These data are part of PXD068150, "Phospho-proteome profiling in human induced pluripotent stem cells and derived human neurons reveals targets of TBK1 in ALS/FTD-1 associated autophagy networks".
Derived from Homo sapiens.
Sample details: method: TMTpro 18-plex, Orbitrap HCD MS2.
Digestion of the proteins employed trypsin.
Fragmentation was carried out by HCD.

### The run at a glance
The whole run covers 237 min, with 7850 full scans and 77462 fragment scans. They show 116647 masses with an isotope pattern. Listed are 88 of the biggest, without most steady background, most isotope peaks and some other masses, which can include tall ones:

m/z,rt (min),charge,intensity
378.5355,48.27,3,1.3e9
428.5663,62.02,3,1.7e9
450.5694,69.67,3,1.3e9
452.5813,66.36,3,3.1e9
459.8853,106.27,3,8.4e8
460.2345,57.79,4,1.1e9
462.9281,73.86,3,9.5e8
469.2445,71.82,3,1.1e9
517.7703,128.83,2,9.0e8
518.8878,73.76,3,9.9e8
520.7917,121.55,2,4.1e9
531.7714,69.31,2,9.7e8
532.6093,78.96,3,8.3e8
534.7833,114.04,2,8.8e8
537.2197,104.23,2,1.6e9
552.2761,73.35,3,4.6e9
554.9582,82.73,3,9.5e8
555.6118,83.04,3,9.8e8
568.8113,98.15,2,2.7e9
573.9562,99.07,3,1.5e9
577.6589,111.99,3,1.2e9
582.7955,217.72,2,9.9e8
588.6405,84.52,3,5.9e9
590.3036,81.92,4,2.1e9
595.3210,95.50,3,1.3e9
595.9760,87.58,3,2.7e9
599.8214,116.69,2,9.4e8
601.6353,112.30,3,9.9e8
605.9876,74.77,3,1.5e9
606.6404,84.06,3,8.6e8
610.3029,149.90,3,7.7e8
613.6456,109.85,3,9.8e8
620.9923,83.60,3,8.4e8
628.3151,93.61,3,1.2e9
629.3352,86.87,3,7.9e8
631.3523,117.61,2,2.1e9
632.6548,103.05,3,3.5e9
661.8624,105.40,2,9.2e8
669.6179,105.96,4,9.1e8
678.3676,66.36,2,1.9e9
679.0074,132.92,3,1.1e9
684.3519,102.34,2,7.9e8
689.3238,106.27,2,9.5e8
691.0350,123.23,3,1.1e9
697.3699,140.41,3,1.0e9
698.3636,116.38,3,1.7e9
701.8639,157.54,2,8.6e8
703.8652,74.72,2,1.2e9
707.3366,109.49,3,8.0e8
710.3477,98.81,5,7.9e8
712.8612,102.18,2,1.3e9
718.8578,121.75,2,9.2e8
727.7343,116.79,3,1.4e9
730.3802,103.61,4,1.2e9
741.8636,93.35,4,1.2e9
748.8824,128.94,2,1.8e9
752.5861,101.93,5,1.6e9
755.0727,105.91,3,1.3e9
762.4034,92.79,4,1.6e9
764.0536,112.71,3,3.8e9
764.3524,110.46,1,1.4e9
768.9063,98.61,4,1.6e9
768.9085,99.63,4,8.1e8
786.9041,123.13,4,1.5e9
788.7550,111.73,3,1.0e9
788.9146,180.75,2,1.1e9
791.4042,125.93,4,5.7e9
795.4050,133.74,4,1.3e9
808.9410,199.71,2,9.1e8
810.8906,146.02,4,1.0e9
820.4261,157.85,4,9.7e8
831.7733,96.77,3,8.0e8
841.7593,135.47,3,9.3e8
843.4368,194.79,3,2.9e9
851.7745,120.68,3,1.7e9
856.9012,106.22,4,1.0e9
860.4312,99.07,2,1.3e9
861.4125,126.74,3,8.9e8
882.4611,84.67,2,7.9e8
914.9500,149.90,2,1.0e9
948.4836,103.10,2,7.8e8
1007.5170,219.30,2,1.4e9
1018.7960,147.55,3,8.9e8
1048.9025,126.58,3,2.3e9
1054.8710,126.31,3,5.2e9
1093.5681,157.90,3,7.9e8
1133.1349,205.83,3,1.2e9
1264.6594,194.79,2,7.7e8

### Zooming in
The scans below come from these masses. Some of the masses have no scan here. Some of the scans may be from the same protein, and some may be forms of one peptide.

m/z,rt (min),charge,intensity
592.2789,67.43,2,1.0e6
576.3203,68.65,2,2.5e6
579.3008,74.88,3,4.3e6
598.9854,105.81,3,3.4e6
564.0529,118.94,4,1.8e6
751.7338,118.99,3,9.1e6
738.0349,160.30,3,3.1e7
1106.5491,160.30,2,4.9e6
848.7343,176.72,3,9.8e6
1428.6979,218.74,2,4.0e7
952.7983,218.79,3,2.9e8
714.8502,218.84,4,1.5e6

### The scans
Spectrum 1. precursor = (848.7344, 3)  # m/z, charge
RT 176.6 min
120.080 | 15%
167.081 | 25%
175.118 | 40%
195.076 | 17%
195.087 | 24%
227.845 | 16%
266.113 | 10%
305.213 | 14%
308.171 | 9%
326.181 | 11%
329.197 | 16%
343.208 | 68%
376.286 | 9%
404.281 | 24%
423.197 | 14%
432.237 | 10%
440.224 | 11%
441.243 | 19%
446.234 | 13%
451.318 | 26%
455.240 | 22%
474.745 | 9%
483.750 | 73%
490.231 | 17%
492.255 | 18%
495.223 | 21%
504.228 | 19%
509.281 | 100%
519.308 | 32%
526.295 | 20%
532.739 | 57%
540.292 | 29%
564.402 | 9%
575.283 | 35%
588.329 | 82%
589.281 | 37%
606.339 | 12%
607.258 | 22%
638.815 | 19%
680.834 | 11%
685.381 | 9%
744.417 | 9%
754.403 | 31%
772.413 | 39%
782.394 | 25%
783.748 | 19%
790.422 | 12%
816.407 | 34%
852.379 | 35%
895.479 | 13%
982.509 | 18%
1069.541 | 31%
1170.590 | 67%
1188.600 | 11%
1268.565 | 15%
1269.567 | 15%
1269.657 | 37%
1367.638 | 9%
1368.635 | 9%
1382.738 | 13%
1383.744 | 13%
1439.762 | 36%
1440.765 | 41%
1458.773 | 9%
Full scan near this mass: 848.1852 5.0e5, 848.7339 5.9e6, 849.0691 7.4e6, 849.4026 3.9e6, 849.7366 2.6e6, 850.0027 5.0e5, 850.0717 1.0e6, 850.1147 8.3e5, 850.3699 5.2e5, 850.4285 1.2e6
Potential peptides:
  (+304.21)-VDS(+79.97)PSHGLVTSSLC(+57.02)IPS(+79.97)PAR [80%]
  (+304.21)-VDSPS(+79.97)HGLVTSSLC(+57.02)IPS(+79.97)PAR [15%]
The site of the modification is ambiguous.
What each peak is for the first candidate:
120.080 | 15% (?)
167.081 | 25% (?)
175.118 | 40% (y1)
195.076 | 17% (?)
195.087 | 24% (HG internal)
227.845 | 16% (?)
266.113 | 10% (?)
305.213 | 14% (tag ion)
308.171 | 9% (HGL internal)
326.181 | 11% (y3-NH3)
329.197 | 16% (?)
343.208 | 68% (y3)
376.286 | 9% (a1)
404.281 | 24% (b1)
423.197 | 14% (?)
432.237 | 10% (?)
440.224 | 11% (?)
441.243 | 19% (?)
446.234 | 13% (?)
451.318 | 26% (?)
455.240 | 22% (b6-H3PO4++)
474.745 | 9% (?)
483.750 | 73% (b7-H3PO4++)
490.231 | 17% (?)
492.255 | 18% (PSHGL internal)
495.223 | 21% (b6-H2O++)
504.228 | 19% (b6++)
509.281 | 100% (y5-H3PO4)
519.308 | 32% (b2)
526.295 | 20% (?)
532.739 | 57% (b7++)
540.292 | 29% (b8-H3PO4++)
564.402 | 9% (?)
575.283 | 35% (?)
588.329 | 82% (b3-H3PO4)
589.281 | 37% (b8++)
606.339 | 12% (?)
607.258 | 22% (y5)
638.815 | 19% (b9++)
680.834 | 11% (?)
685.381 | 9% (b4-H3PO4)
744.417 | 9% (?)
754.403 | 31% (?)
772.413 | 39% (b5-H3PO4)
782.394 | 25% (y7-H3PO4)
783.748 | 19% (?)
790.422 | 12% (?)
816.407 | 34% (?)
852.379 | 35% (b5-H2O)
895.479 | 13% (y8-H3PO4)
982.509 | 18% (y9-H3PO4)
1069.541 | 31% (y10-H3PO4)
1170.590 | 67% (y11-H3PO4)
1188.600 | 11% (?)
1268.565 | 15% (y11)
1269.567 | 15% (y11 isotope)
1269.657 | 37% (y12-H3PO4)
1367.638 | 9% (y12)
1368.635 | 9% (y12 isotope)
1382.738 | 13% (y13-H3PO4)
1383.744 | 13% (y13-H3PO4 isotope)
1439.762 | 36% (y14-H3PO4)
1440.765 | 41% (y14-H3PO4 isotope)
1458.773 | 9% (?)

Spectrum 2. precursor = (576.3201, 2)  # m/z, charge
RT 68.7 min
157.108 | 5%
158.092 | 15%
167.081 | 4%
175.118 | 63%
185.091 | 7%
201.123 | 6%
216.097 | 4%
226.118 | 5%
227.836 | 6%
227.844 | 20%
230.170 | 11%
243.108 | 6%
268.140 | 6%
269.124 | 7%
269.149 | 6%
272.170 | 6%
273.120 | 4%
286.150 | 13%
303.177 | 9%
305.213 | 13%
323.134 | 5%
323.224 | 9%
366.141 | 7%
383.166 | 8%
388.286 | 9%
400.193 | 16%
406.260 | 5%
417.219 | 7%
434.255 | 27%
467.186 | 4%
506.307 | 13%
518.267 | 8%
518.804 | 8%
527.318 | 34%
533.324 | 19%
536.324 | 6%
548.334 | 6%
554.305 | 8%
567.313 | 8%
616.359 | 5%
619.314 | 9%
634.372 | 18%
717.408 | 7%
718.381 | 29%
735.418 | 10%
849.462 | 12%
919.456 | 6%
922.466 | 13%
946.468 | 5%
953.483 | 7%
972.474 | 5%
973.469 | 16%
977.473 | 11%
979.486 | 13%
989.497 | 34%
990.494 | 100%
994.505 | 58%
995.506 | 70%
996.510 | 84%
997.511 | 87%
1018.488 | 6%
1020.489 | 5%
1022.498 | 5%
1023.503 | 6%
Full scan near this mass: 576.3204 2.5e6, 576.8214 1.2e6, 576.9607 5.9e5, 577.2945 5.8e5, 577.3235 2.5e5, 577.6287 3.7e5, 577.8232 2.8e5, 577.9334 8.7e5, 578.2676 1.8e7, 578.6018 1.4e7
Potential peptides:
  (+304.21)-EVTTNQR [99%]
What each peak is:
157.108 | 5% (y1-H2O)
158.092 | 15% (y1-NH3)
167.081 | 4% (?)
175.118 | 63% (y1)
185.091 | 7% (?)
201.123 | 6% (?)
216.097 | 4% (?)
226.118 | 5% (?)
227.836 | 6% (?)
227.844 | 20% (?)
230.170 | 11% (?)
243.108 | 6% (?)
268.140 | 6% (?)
269.124 | 7% (?)
269.149 | 6% (?)
272.170 | 6% (?)
273.120 | 4% (?)
286.150 | 13% (y2-NH3)
303.177 | 9% (y2)
305.213 | 13% (tag ion)
323.134 | 5% (?)
323.224 | 9% (?)
366.141 | 7% (?)
383.166 | 8% (?)
388.286 | 9% (?)
400.193 | 16% (y3-NH3)
406.260 | 5% (a1)
417.219 | 7% (y3)
434.255 | 27% (b1)
467.186 | 4% (?)
506.307 | 13% (?)
518.267 | 8% (y4)
518.804 | 8% (?)
527.318 | 34% (?)
533.324 | 19% (b2)
536.324 | 6% (?)
548.334 | 6% (?)
554.305 | 8% (?)
567.313 | 8% (p-H2O++)
616.359 | 5% (b3-H2O)
619.314 | 9% (y5)
634.372 | 18% (b3)
717.408 | 7% (b4-H2O)
718.381 | 29% (y6)
735.418 | 10% (b4)
849.462 | 12% (b5)
919.456 | 6% (?)
922.466 | 13% (?)
946.468 | 5% (?)
953.483 | 7% (?)
972.474 | 5% (?)
973.469 | 16% (?)
977.473 | 11% (?)
979.486 | 13% (?)
989.497 | 34% (?)
990.494 | 100% (?)
994.505 | 58% (?)
995.506 | 70% (?)
996.510 | 84% (?)
997.511 | 87% (?)
1018.488 | 6% (?)
1020.489 | 5% (?)
1022.498 | 5% (?)
1023.503 | 6% (?)

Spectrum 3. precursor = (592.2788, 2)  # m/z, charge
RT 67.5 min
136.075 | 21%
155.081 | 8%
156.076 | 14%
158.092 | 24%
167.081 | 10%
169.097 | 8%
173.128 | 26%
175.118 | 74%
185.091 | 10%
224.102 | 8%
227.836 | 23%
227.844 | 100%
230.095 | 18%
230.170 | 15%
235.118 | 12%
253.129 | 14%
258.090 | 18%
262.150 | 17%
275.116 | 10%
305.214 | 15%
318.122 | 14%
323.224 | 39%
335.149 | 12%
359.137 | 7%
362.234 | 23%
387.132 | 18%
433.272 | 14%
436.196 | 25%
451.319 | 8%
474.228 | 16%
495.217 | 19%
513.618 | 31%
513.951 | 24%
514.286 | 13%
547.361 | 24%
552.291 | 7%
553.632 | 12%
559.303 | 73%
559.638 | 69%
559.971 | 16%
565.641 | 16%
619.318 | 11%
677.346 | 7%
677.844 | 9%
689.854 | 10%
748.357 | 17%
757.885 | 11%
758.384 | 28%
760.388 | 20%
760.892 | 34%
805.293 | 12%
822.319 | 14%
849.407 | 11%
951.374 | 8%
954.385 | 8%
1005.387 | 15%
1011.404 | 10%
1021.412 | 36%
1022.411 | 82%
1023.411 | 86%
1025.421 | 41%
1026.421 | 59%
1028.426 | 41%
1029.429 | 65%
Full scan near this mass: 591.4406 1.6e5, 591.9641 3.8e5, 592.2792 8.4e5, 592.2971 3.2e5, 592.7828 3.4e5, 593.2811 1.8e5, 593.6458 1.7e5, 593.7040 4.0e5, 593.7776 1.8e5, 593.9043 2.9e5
Potential peptides:
  (+304.21)-GPC(+57.02)ETC(+57.02)R [95%]
What each peak is:
136.075 | 21% (?)
155.081 | 8% (?)
156.076 | 14% (?)
158.092 | 24% (y1-NH3)
167.081 | 10% (?)
169.097 | 8% (?)
173.128 | 26% (?)
175.118 | 74% (y1)
185.091 | 10% (?)
224.102 | 8% (?)
227.836 | 23% (?)
227.844 | 100% (?)
230.095 | 18% (?)
230.170 | 15% (?)
235.118 | 12% (?)
253.129 | 14% (?)
258.090 | 18% (?)
262.150 | 17% (?)
275.116 | 10% (?)
305.214 | 15% (tag ion)
318.122 | 14% (y2-NH3)
323.224 | 39% (?)
335.149 | 12% (y2)
359.137 | 7% (?)
362.234 | 23% (b1)
387.132 | 18% (?)
433.272 | 14% (?)
436.196 | 25% (y3)
451.319 | 8% (?)
474.228 | 16% (?)
495.217 | 19% (?)
513.618 | 31% (?)
513.951 | 24% (?)
514.286 | 13% (?)
547.361 | 24% (?)
552.291 | 7% (?)
553.632 | 12% (?)
559.303 | 73% (?)
559.638 | 69% (?)
559.971 | 16% (?)
565.641 | 16% (?)
619.318 | 11% (b3)
677.346 | 7% (?)
677.844 | 9% (?)
689.854 | 10% (?)
748.357 | 17% (b4)
757.885 | 11% (?)
758.384 | 28% (?)
760.388 | 20% (?)
760.892 | 34% (?)
805.293 | 12% (y6-NH3)
822.319 | 14% (y6)
849.407 | 11% (b5)
951.374 | 8% (?)
954.385 | 8% (?)
1005.387 | 15% (?)
1011.404 | 10% (?)
1021.412 | 36% (?)
1022.411 | 82% (?)
1023.411 | 86% (?)
1025.421 | 41% (?)
1026.421 | 59% (?)
1028.426 | 41% (?)
1029.429 | 65% (?)

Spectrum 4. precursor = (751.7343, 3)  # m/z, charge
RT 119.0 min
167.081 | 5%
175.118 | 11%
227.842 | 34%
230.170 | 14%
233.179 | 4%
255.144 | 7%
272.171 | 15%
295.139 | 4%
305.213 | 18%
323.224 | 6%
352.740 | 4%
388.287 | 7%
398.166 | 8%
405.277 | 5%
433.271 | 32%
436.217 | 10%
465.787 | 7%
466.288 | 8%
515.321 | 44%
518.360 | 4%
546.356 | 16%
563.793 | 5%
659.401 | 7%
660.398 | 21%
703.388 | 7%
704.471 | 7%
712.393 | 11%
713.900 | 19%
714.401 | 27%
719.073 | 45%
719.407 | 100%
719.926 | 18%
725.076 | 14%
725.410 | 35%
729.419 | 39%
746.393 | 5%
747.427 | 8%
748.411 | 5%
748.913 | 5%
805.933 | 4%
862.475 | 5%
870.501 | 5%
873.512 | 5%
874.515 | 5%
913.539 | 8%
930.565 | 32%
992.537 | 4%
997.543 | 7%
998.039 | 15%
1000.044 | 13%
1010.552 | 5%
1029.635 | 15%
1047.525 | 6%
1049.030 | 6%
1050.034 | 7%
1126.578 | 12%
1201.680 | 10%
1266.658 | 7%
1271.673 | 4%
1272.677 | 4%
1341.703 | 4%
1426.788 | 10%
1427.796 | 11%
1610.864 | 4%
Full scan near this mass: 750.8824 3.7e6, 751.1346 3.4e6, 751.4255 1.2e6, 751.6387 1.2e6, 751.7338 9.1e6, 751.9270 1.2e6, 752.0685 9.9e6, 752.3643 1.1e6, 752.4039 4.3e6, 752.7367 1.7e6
Potential peptides:
  (+304.21)-QLNS(+79.97)PQGDVPEK(+304.21)PR [99%]
What each peak is:
167.081 | 5% (?)
175.118 | 11% (y1)
227.842 | 34% (?)
230.170 | 14% (?)
233.179 | 4% (?)
255.144 | 7% (y2-NH3)
272.171 | 15% (y2)
295.139 | 4% (?)
305.213 | 18% (tag ion)
323.224 | 6% (?)
352.740 | 4% (y3++)
388.287 | 7% (?)
398.166 | 8% (PQGD internal)
405.277 | 5% (a1)
433.271 | 32% (b1)
436.217 | 10% (?)
465.787 | 7% (y5++)
466.288 | 8% (y5++ isotope)
515.321 | 44% (y6++)
518.360 | 4% (a2)
546.356 | 16% (b2)
563.793 | 5% (?)
659.401 | 7% (PEK(+304.21) internal)
660.398 | 21% (b3)
703.388 | 7% (?)
704.471 | 7% (y3)
712.393 | 11% (?)
713.900 | 19% (y10++)
714.401 | 27% (y10++ isotope)
719.073 | 45% (p-H3PO4+++)
719.407 | 100% (p-H3PO4+++ isotope)
719.926 | 18% (?)
725.076 | 14% (?)
725.410 | 35% (?)
729.419 | 39% (b4-H3PO4)
746.393 | 5% (?)
747.427 | 8% (?)
748.411 | 5% (y11-H3PO4++)
748.913 | 5% (y11-H3PO4++ isotope)
805.933 | 4% (?)
862.475 | 5% (?)
870.501 | 5% (?)
873.512 | 5% (?)
874.515 | 5% (?)
913.539 | 8% (y5-NH3)
930.565 | 32% (y5)
992.537 | 4% (?)
997.543 | 7% (?)
998.039 | 15% (?)
1000.044 | 13% (?)
1010.552 | 5% (?)
1029.635 | 15% (y6)
1047.525 | 6% (?)
1049.030 | 6% (?)
1050.034 | 7% (?)
1126.578 | 12% (b8-H3PO4)
1201.680 | 10% (y8)
1266.658 | 7% (?)
1271.673 | 4% (?)
1272.677 | 4% (?)
1341.703 | 4% (?)
1426.788 | 10% (y10)
1427.796 | 11% (y10 isotope)
1610.864 | 4% (?)

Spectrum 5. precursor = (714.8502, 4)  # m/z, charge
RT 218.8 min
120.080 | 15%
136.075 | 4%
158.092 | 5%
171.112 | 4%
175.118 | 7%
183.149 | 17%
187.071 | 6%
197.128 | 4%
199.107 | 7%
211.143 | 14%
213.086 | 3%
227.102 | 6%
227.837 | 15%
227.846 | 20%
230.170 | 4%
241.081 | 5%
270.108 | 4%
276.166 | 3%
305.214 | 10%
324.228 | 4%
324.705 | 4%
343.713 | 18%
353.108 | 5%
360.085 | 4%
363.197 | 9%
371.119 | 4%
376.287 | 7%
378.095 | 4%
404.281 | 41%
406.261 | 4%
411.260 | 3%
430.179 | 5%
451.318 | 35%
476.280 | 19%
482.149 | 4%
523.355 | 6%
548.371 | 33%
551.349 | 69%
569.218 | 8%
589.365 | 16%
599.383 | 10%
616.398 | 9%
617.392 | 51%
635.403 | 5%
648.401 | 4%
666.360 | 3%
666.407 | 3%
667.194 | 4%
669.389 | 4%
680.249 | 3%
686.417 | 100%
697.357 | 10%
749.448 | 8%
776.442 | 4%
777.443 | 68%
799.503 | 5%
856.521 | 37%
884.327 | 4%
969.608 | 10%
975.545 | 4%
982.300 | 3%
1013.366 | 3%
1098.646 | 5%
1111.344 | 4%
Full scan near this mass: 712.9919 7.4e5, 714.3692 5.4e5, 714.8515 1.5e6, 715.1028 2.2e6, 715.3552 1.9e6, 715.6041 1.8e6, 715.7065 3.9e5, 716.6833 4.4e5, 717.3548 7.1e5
Potential peptides:
  (+304.21)-VFPEPTES(+79.97)GDEGEELGLPLLSTR [95%]
What each peak is:
120.080 | 15% (immonium F)
136.075 | 4% (?)
158.092 | 5% (y1-NH3)
171.112 | 4% (LG internal)
175.118 | 7% (y1)
183.149 | 17% (LP-CO internal)
187.071 | 6% (EG internal)
197.128 | 4% (?)
199.107 | 7% (PT internal)
211.143 | 14% (LP internal)
213.086 | 3% (?)
227.102 | 6% (PE internal)
227.837 | 15% (?)
227.846 | 20% (?)
230.170 | 4% (?)
241.081 | 5% (?)
270.108 | 4% (?)
276.166 | 3% (y2)
305.214 | 10% (tag ion)
324.228 | 4% (LPL internal)
324.705 | 4% (?)
343.713 | 18% (y6++)
353.108 | 5% (?)
360.085 | 4% (?)
363.197 | 9% (y3)
371.119 | 4% (?)
376.287 | 7% (a1)
378.095 | 4% (?)
404.281 | 41% (b1)
406.261 | 4% (?)
411.260 | 3% (PLLS internal)
430.179 | 5% (?)
451.318 | 35% (?)
476.280 | 19% (y4)
482.149 | 4% (?)
523.355 | 6% (a2)
548.371 | 33% (?)
551.349 | 69% (b2)
569.218 | 8% (?)
589.365 | 16% (y5)
599.383 | 10% (?)
616.398 | 9% (?)
617.392 | 51% (?)
635.403 | 5% (?)
648.401 | 4% (b3)
666.360 | 3% (?)
666.407 | 3% (?)
667.194 | 4% (PTES(+79.97)GD internal)
669.389 | 4% (y6-NH3)
680.249 | 3% (?)
686.417 | 100% (y6)
697.357 | 10% (?)
749.448 | 8% (a4)
776.442 | 4% (?)
777.443 | 68% (b4)
799.503 | 5% (y7)
856.521 | 37% (y8)
884.327 | 4% (?)
969.608 | 10% (y9)
975.545 | 4% (b6)
982.300 | 3% (?)
1013.366 | 3% (?)
1098.646 | 5% (y10)
1111.344 | 4% (?)

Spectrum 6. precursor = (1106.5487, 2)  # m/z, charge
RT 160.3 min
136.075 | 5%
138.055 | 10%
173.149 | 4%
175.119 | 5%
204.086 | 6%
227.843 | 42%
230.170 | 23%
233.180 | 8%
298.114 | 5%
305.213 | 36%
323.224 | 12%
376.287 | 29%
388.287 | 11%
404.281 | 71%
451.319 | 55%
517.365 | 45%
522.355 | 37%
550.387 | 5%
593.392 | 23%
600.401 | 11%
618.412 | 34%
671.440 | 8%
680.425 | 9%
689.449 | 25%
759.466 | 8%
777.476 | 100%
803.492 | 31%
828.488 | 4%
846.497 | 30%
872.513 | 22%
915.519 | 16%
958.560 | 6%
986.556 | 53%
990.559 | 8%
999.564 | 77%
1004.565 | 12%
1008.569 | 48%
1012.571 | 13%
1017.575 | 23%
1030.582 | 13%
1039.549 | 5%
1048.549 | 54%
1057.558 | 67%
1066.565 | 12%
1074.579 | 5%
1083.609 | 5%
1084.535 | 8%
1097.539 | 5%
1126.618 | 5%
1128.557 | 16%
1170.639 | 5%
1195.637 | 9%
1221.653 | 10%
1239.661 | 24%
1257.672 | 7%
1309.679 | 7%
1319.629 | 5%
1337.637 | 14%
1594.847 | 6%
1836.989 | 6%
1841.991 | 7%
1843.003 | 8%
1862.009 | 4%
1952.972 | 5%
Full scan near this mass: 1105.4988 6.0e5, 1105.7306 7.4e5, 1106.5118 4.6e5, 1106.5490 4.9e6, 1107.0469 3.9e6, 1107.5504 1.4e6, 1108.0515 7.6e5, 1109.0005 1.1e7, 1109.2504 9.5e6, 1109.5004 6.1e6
Potential peptides:
  (+304.21)-VLTANS(+79.97)NPSS(+79.97)PSAAK(+304.21) [98%]
What each peak is:
136.075 | 5% (?)
138.055 | 10% (?)
173.149 | 4% (?)
175.119 | 5% (?)
204.086 | 6% (?)
227.843 | 42% (?)
230.170 | 23% (?)
233.180 | 8% (?)
298.114 | 5% (?)
305.213 | 36% (tag ion)
323.224 | 12% (?)
376.287 | 29% (a1)
388.287 | 11% (?)
404.281 | 71% (b1)
451.319 | 55% (y1)
517.365 | 45% (b2)
522.355 | 37% (y2)
550.387 | 5% (?)
593.392 | 23% (y3)
600.401 | 11% (b3-H2O)
618.412 | 34% (b3)
671.440 | 8% (b4-H2O)
680.425 | 9% (y4)
689.449 | 25% (b4)
759.466 | 8% (y5-H2O)
777.476 | 100% (y5)
803.492 | 31% (b5)
828.488 | 4% (?)
846.497 | 30% (y6-H3PO4)
872.513 | 22% (b6-H3PO4)
915.519 | 16% (?)
958.560 | 6% (?)
986.556 | 53% (b7-H3PO4)
990.559 | 8% (?)
999.564 | 77% (?)
1004.565 | 12% (?)
1008.569 | 48% (?)
1012.571 | 13% (?)
1017.575 | 23% (?)
1030.582 | 13% (y8-H3PO4)
1039.549 | 5% (?)
1048.549 | 54% (?)
1057.558 | 67% (p-H3PO4++)
1066.565 | 12% (?)
1074.579 | 5% (?)
1083.609 | 5% (b8-H3PO4)
1084.535 | 8% (b7)
1097.539 | 5% (p-H2O++)
1126.618 | 5% (?)
1128.557 | 16% (y8)
1170.639 | 5% (b9-H3PO4)
1195.637 | 9% (?)
1221.653 | 10% (?)
1239.661 | 24% (?)
1257.672 | 7% (?)
1309.679 | 7% (?)
1319.629 | 5% (?)
1337.637 | 14% (b10-H3PO4)
1594.847 | 6% (?)
1836.989 | 6% (?)
1841.991 | 7% (?)
1843.003 | 8% (?)
1862.009 | 4% (?)
1952.972 | 5% (?)

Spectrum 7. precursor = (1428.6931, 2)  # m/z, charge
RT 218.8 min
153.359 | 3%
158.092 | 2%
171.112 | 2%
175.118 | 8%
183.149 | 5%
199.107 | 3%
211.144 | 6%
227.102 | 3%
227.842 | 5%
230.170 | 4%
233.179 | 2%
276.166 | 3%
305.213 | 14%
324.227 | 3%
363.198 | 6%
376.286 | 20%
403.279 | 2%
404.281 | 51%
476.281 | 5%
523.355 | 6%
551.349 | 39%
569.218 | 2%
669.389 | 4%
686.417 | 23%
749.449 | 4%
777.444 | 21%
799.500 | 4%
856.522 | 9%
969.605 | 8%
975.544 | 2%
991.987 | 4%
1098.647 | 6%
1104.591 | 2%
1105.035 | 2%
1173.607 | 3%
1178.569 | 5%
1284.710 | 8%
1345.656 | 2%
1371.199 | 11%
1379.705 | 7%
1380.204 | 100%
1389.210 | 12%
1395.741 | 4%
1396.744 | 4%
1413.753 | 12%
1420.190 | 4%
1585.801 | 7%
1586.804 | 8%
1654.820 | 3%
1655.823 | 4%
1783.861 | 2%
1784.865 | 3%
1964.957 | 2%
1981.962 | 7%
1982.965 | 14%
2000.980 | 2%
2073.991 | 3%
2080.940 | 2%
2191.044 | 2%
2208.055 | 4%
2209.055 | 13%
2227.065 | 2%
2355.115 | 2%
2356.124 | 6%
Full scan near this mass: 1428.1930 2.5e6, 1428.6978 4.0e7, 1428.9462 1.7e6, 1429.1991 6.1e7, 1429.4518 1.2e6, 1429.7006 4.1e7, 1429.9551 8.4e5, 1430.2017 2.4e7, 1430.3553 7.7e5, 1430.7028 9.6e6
The same neutral mass as scan 5, at another charge and at about the same time. Recurring here: scan 5's y2, y3, y4, y6, y7, y8, y9 and y10.
Potential peptides:
  (+304.21)-VFPEPTES(+79.97)GDEGEELGLPLLSTR [99%]
What each peak is:
153.359 | 3% (?)
158.092 | 2% (y1-NH3)
171.112 | 2% (LG internal)
175.118 | 8% (y1)
183.149 | 5% (LP-CO internal)
199.107 | 3% (PT internal)
211.144 | 6% (LP internal)
227.102 | 3% (PE internal)
227.842 | 5% (?)
230.170 | 4% (?)
233.179 | 2% (?)
276.166 | 3% (y2)
305.213 | 14% (tag ion)
324.227 | 3% (LPL internal)
363.198 | 6% (y3)
376.286 | 20% (a1)
403.279 | 2% (?)
404.281 | 51% (b1)
476.281 | 5% (y4)
523.355 | 6% (a2)
551.349 | 39% (b2)
569.218 | 2% (?)
669.389 | 4% (y6-NH3)
686.417 | 23% (y6)
749.449 | 4% (a4)
777.444 | 21% (b4)
799.500 | 4% (y7)
856.522 | 9% (y8)
969.605 | 8% (y9)
975.544 | 2% (b6)
991.987 | 4% (?)
1098.647 | 6% (y10)
1104.591 | 2% (b7)
1105.035 | 2% (?)
1173.607 | 3% (b8-H3PO4)
1178.569 | 5% (?)
1284.710 | 8% (y12)
1345.656 | 2% (b10-H3PO4)
1371.199 | 11% (?)
1379.705 | 7% (p-H3PO4++)
1380.204 | 100% (?)
1389.210 | 12% (?)
1395.741 | 4% (y13-H2O)
1396.744 | 4% (y13-H2O isotope)
1413.753 | 12% (y13)
1420.190 | 4% (p-NH3++)
1585.801 | 7% (y15)
1586.804 | 8% (y15 isotope)
1654.820 | 3% (y16-H3PO4)
1655.823 | 4% (y16-H3PO4 isotope)
1783.861 | 2% (y17-H3PO4)
1784.865 | 3% (y17-H3PO4 isotope)
1964.957 | 2% (?)
1981.962 | 7% (y19-H3PO4)
1982.965 | 14% (y19-H3PO4 isotope)
2000.980 | 2% (?)
2073.991 | 3% (?)
2080.940 | 2% (?)
2191.044 | 2% (?)
2208.055 | 4% (y21-H3PO4)
2209.055 | 13% (?)
2227.065 | 2% (?)
2355.115 | 2% (y22-H3PO4)
2356.124 | 6% (?)

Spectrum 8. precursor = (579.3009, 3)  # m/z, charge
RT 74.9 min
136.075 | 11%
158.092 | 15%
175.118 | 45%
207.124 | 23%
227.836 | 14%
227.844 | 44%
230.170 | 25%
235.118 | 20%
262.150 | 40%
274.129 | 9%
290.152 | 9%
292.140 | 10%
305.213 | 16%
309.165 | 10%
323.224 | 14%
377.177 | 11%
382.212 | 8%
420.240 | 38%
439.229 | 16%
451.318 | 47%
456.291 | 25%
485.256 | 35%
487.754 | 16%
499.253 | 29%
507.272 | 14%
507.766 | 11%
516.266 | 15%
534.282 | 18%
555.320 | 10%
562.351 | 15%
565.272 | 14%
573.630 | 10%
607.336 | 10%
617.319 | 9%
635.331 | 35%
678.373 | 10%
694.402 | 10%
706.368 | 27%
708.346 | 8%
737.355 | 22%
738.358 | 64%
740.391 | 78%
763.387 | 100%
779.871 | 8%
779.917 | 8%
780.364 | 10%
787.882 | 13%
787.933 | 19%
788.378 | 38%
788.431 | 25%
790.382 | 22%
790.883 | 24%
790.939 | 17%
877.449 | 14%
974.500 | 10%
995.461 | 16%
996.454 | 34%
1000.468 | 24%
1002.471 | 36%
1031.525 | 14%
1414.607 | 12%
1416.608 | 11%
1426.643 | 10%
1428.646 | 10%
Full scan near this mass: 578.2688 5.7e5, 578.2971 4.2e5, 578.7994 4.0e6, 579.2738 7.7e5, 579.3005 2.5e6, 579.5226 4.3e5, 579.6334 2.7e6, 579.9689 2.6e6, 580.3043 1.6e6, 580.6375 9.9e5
Potential peptides:
  (+304.21)-DSGSHSVTQARMR [30%]
  something else [70%]
What each peak is:
136.075 | 11% (?)
158.092 | 15% (y1-NH3)
175.118 | 45% (y1)
207.124 | 23% (?)
227.836 | 14% (?)
227.844 | 44% (?)
230.170 | 25% (?)
235.118 | 20% (?)
262.150 | 40% (?)
274.129 | 9% (?)
290.152 | 9% (?)
292.140 | 10% (?)
305.213 | 16% (tag ion)
309.165 | 10% (?)
323.224 | 14% (?)
377.177 | 11% (?)
382.212 | 8% (?)
420.240 | 38% (b1)
439.229 | 16% (?)
451.318 | 47% (?)
456.291 | 25% (?)
485.256 | 35% (?)
487.754 | 16% (b7++)
499.253 | 29% (?)
507.272 | 14% (b2)
507.766 | 11% (?)
516.266 | 15% (y4-NH3)
534.282 | 18% (y9-H2O++)
555.320 | 10% (?)
562.351 | 15% (?)
565.272 | 14% (?)
573.630 | 10% (p-NH3+++)
607.336 | 10% (?)
617.319 | 9% (?)
635.331 | 35% (?)
678.373 | 10% (?)
694.402 | 10% (?)
706.368 | 27% (?)
708.346 | 8% (?)
737.355 | 22% (?)
738.358 | 64% (?)
740.391 | 78% (?)
763.387 | 100% (?)
779.871 | 8% (?)
779.917 | 8% (?)
780.364 | 10% (?)
787.882 | 13% (?)
787.933 | 19% (?)
788.378 | 38% (b5)
788.431 | 25% (?)
790.382 | 22% (?)
790.883 | 24% (?)
790.939 | 17% (?)
877.449 | 14% (?)
974.500 | 10% (b7)
995.461 | 16% (?)
996.454 | 34% (?)
1000.468 | 24% (?)
1002.471 | 36% (?)
1031.525 | 14% (?)
1414.607 | 12% (?)
1416.608 | 11% (?)
1426.643 | 10% (?)
1428.646 | 10% (?)

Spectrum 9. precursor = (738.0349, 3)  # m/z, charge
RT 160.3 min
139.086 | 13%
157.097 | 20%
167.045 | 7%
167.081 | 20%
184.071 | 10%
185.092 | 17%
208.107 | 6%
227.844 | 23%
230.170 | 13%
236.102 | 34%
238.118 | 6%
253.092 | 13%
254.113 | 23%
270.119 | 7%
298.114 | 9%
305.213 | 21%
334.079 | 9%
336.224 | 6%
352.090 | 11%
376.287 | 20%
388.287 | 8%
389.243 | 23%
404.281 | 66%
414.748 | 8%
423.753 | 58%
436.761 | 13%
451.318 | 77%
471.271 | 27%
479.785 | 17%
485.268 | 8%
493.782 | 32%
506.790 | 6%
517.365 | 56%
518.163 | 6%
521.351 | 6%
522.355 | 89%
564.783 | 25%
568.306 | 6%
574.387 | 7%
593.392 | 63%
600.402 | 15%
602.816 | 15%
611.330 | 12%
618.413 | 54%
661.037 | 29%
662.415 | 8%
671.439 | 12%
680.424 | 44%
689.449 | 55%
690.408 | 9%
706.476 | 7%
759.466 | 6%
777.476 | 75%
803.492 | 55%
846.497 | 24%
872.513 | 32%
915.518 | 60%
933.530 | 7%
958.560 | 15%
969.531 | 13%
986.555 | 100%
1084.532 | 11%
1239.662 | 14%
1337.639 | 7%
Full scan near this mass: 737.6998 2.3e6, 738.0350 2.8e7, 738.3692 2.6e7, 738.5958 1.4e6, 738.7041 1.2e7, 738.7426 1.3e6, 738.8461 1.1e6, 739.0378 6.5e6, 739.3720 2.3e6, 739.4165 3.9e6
Same neutral mass as scan 6, in a different charge state and at about the same time. Shared peaks include that scan's b4, b5, b7, y1, y2, y3, y4 and y5.
Potential peptides:
  (+304.21)-VLTANS(+79.97)NPSS(+79.97)PSAAK(+304.21) [95%]
What each peak is:
139.086 | 13% (?)
157.097 | 20% (PS-CO internal)
167.045 | 7% (?)
167.081 | 20% (PS-H2O internal)
184.071 | 10% (?)
185.092 | 17% (PS internal)
208.107 | 6% (?)
227.844 | 23% (?)
230.170 | 13% (?)
236.102 | 34% (?)
238.118 | 6% (?)
253.092 | 13% (?)
254.113 | 23% (?)
270.119 | 7% (?)
298.114 | 9% (?)
305.213 | 21% (tag ion)
334.079 | 9% (PSS(+79.97)-H2O internal)
336.224 | 6% (?)
352.090 | 11% (PSS(+79.97) internal)
376.287 | 20% (a1)
388.287 | 8% (?)
389.243 | 23% (y5++)
404.281 | 66% (b1)
414.748 | 8% (?)
423.753 | 58% (y6-H3PO4++)
436.761 | 13% (?)
451.318 | 77% (y1)
471.271 | 27% (?)
479.785 | 17% (?)
485.268 | 8% (?)
493.782 | 32% (?)
506.790 | 6% (?)
517.365 | 56% (b2)
518.163 | 6% (?)
521.351 | 6% (?)
522.355 | 89% (y2)
564.783 | 25% (y8++)
568.306 | 6% (?)
574.387 | 7% (?)
593.392 | 63% (y3)
600.402 | 15% (b3-H2O)
602.816 | 15% (?)
611.330 | 12% (?)
618.413 | 54% (b3)
661.037 | 29% (?)
662.415 | 8% (y4-H2O)
671.439 | 12% (b4-H2O)
680.424 | 44% (y4)
689.449 | 55% (b4)
690.408 | 9% (?)
706.476 | 7% (?)
759.466 | 6% (y5-H2O)
777.476 | 75% (y5)
803.492 | 55% (b5)
846.497 | 24% (y6-H3PO4)
872.513 | 32% (b6-H3PO4)
915.518 | 60% (?)
933.530 | 7% (y7-H3PO4)
958.560 | 15% (?)
969.531 | 13% (?)
986.555 | 100% (b7-H3PO4)
1084.532 | 11% (b7)
1239.662 | 14% (?)
1337.639 | 7% (b10-H3PO4)

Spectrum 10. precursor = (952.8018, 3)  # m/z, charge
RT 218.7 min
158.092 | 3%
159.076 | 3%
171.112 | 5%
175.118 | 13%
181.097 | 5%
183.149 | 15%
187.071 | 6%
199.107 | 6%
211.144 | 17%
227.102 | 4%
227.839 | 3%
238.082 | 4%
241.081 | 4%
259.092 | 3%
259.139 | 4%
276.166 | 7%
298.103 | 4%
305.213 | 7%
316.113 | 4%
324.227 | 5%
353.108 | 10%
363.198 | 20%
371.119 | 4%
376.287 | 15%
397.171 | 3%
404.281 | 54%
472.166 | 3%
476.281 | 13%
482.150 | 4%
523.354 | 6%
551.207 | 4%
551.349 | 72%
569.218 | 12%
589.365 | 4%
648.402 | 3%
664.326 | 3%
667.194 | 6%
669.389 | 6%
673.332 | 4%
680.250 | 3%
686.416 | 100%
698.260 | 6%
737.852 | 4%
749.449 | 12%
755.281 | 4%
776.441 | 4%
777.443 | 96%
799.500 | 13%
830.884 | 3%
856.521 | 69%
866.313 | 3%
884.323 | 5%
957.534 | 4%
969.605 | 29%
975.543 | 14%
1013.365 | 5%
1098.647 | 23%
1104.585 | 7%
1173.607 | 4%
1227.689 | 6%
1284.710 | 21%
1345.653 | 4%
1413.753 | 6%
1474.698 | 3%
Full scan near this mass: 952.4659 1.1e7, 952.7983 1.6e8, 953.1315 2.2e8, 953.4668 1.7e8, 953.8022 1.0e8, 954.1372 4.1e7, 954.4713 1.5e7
The same neutral mass as scan 5, at another charge and at about the same time. The peaks in common include that scan's y3, y4, y5, y6, y7, y8, y9 and y10.
Potential peptides:
  (+304.21)-VFPEPTES(+79.97)GDEGEELGLPLLSTR [99%]
What each peak is:
158.092 | 3% (y1-NH3)
159.076 | 3% (EG-CO internal)
171.112 | 5% (LG internal)
175.118 | 13% (y1)
181.097 | 5% (PT-H2O internal)
183.149 | 15% (LP-CO internal)
187.071 | 6% (EG internal)
199.107 | 6% (PT internal)
211.144 | 17% (LP internal)
227.102 | 4% (PE internal)
227.839 | 3% (?)
238.082 | 4% (?)
241.081 | 4% (EE-H2O internal)
259.092 | 3% (EE internal)
259.139 | 4% (y2-NH3)
276.166 | 7% (y2)
298.103 | 4% (EGE-H2O internal)
305.213 | 7% (tag ion)
316.113 | 4% (EGE internal)
324.227 | 5% (LPL internal)
353.108 | 10% (?)
363.198 | 20% (y3)
371.119 | 4% (?)
376.287 | 15% (a1)
397.171 | 3% (?)
404.281 | 54% (b1)
472.166 | 3% (?)
476.281 | 13% (y4)
482.150 | 4% (?)
523.354 | 6% (a2)
551.207 | 4% (?)
551.349 | 72% (b2)
569.218 | 12% (?)
589.365 | 4% (y5)
648.402 | 3% (b3)
664.326 | 3% (?)
667.194 | 6% (PTES(+79.97)GD internal)
669.389 | 6% (y6-NH3)
673.332 | 4% (?)
680.250 | 3% (?)
686.416 | 100% (y6)
698.260 | 6% (?)
737.852 | 4% (?)
749.449 | 12% (a4)
755.281 | 4% (?)
776.441 | 4% (?)
777.443 | 96% (b4)
799.500 | 13% (y7)
830.884 | 3% (?)
856.521 | 69% (y8)
866.313 | 3% (?)
884.323 | 5% (?)
957.534 | 4% (b6-H2O)
969.605 | 29% (y9)
975.543 | 14% (b6)
1013.365 | 5% (?)
1098.647 | 23% (y10)
1104.585 | 7% (b7)
1173.607 | 4% (b8-H3PO4)
1227.689 | 6% (y11)
1284.710 | 21% (y12)
1345.653 | 4% (b10-H3PO4)
1413.753 | 6% (y13)
1474.698 | 3% (b11-H3PO4)

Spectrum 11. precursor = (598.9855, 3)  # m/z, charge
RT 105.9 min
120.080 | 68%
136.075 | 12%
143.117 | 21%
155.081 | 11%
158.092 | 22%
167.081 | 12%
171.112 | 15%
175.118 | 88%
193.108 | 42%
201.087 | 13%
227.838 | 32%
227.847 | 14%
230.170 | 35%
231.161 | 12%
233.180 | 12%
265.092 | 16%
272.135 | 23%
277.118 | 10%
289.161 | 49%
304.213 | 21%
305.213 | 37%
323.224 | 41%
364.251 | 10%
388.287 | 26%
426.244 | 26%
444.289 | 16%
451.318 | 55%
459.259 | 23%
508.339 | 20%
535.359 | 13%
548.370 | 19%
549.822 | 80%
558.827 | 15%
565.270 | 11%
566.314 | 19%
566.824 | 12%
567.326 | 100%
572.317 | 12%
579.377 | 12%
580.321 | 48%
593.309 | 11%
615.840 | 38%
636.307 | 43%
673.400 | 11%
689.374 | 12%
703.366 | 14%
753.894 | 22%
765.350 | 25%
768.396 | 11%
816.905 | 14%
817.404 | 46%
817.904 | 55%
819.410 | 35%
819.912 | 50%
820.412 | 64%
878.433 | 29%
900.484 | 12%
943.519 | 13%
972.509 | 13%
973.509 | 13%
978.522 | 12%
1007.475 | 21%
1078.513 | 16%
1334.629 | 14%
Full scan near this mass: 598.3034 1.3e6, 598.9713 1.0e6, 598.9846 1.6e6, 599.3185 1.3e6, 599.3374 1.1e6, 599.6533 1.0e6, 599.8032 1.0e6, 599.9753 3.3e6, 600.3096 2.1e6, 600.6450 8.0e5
Potential peptides:
  (+304.21)-RQQAELEAFENR [99%]
What each peak is:
120.080 | 68% (immonium F)
136.075 | 12% (?)
143.117 | 21% (?)
155.081 | 11% (?)
158.092 | 22% (y1-NH3)
167.081 | 12% (?)
171.112 | 15% (?)
175.118 | 88% (y1)
193.108 | 42% (?)
201.087 | 13% (?)
227.838 | 32% (?)
227.847 | 14% (?)
230.170 | 35% (?)
231.161 | 12% (b1++)
233.180 | 12% (?)
265.092 | 16% (?)
272.135 | 23% (y2-NH3)
277.118 | 10% (?)
289.161 | 49% (y2)
304.213 | 21% (?)
305.213 | 37% (tag ion)
323.224 | 41% (?)
364.251 | 10% (?)
388.287 | 26% (?)
426.244 | 26% (?)
444.289 | 16% (?)
451.318 | 55% (?)
459.259 | 23% (b5++)
508.339 | 20% (?)
535.359 | 13% (?)
548.370 | 19% (?)
549.822 | 80% (?)
558.827 | 15% (?)
565.270 | 11% (y4)
566.314 | 19% (?)
566.824 | 12% (?)
567.326 | 100% (?)
572.317 | 12% (?)
579.377 | 12% (?)
580.321 | 48% (b7++)
593.309 | 11% (p-NH3+++)
615.840 | 38% (b8++)
636.307 | 43% (y5)
673.400 | 11% (?)
689.374 | 12% (b9++)
703.366 | 14% (?)
753.894 | 22% (b10++)
765.350 | 25% (y6)
768.396 | 11% (?)
816.905 | 14% (?)
817.404 | 46% (?)
817.904 | 55% (?)
819.410 | 35% (?)
819.912 | 50% (?)
820.412 | 64% (?)
878.433 | 29% (y7)
900.484 | 12% (b5-NH3)
943.519 | 13% (?)
972.509 | 13% (?)
973.509 | 13% (?)
978.522 | 12% (?)
1007.475 | 21% (y8)
1078.513 | 16% (y9)
1334.629 | 14% (y11)

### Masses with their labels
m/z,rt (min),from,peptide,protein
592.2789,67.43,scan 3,(+304.21)-GPC(+57.02)ETC(+57.02)R,NFXL1
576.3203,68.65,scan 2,(+304.21)-EVTTNQR,WRAP53
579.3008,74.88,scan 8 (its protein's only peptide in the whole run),(+304.21)-DSGSHSVTQARMR (only a guess),"DCLRE1C, if the peptide is right (rests on one peptide)"
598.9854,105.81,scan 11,(+304.21)-RQQAELEAFENR,NFXL1
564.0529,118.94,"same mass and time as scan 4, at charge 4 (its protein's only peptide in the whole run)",(+304.21)-QLNS(+79.97)PQGDVPEK(+304.21)PR,ZNF892 (rests on one peptide)
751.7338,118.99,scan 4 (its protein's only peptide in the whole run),(+304.21)-QLNS(+79.97)PQGDVPEK(+304.21)PR,ZNF892 (rests on one peptide)
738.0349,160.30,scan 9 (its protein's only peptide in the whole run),(+304.21)-VLTANS(+79.97)NPSS(+79.97)PSAAK(+304.21),MRGBP (rests on one peptide)
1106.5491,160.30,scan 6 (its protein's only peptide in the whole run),(+304.21)-VLTANS(+79.97)NPSS(+79.97)PSAAK(+304.21),MRGBP (rests on one peptide)
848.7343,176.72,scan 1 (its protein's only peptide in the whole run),(+304.21)-VDS(+79.97)PSHGLVTSSLC(+57.02)IPS(+79.97)PAR (site uncertain),DAXX (rests on one peptide)
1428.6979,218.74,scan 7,(+304.21)-VFPEPTES(+79.97)GDEGEELGLPLLSTR,WRAP53
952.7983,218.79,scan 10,(+304.21)-VFPEPTES(+79.97)GDEGEELGLPLLSTR,WRAP53
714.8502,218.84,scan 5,(+304.21)-VFPEPTES(+79.97)GDEGEELGLPLLSTR,WRAP53

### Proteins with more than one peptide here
- Scans 2, 5, 7 and 10: 2 peptides of Telomerase Cajal body protein 1 (WRAP53, Q9BUR4). These scans cover residues 410-416 and 484-506 of its 548 residues.
- Scans 3 and 11: 2 peptides of NF-X1-type zinc finger protein NFXL1 (NFXL1, Q6ZNB6). These scans cover residues 436-442 and 852-863 of its 911 residues.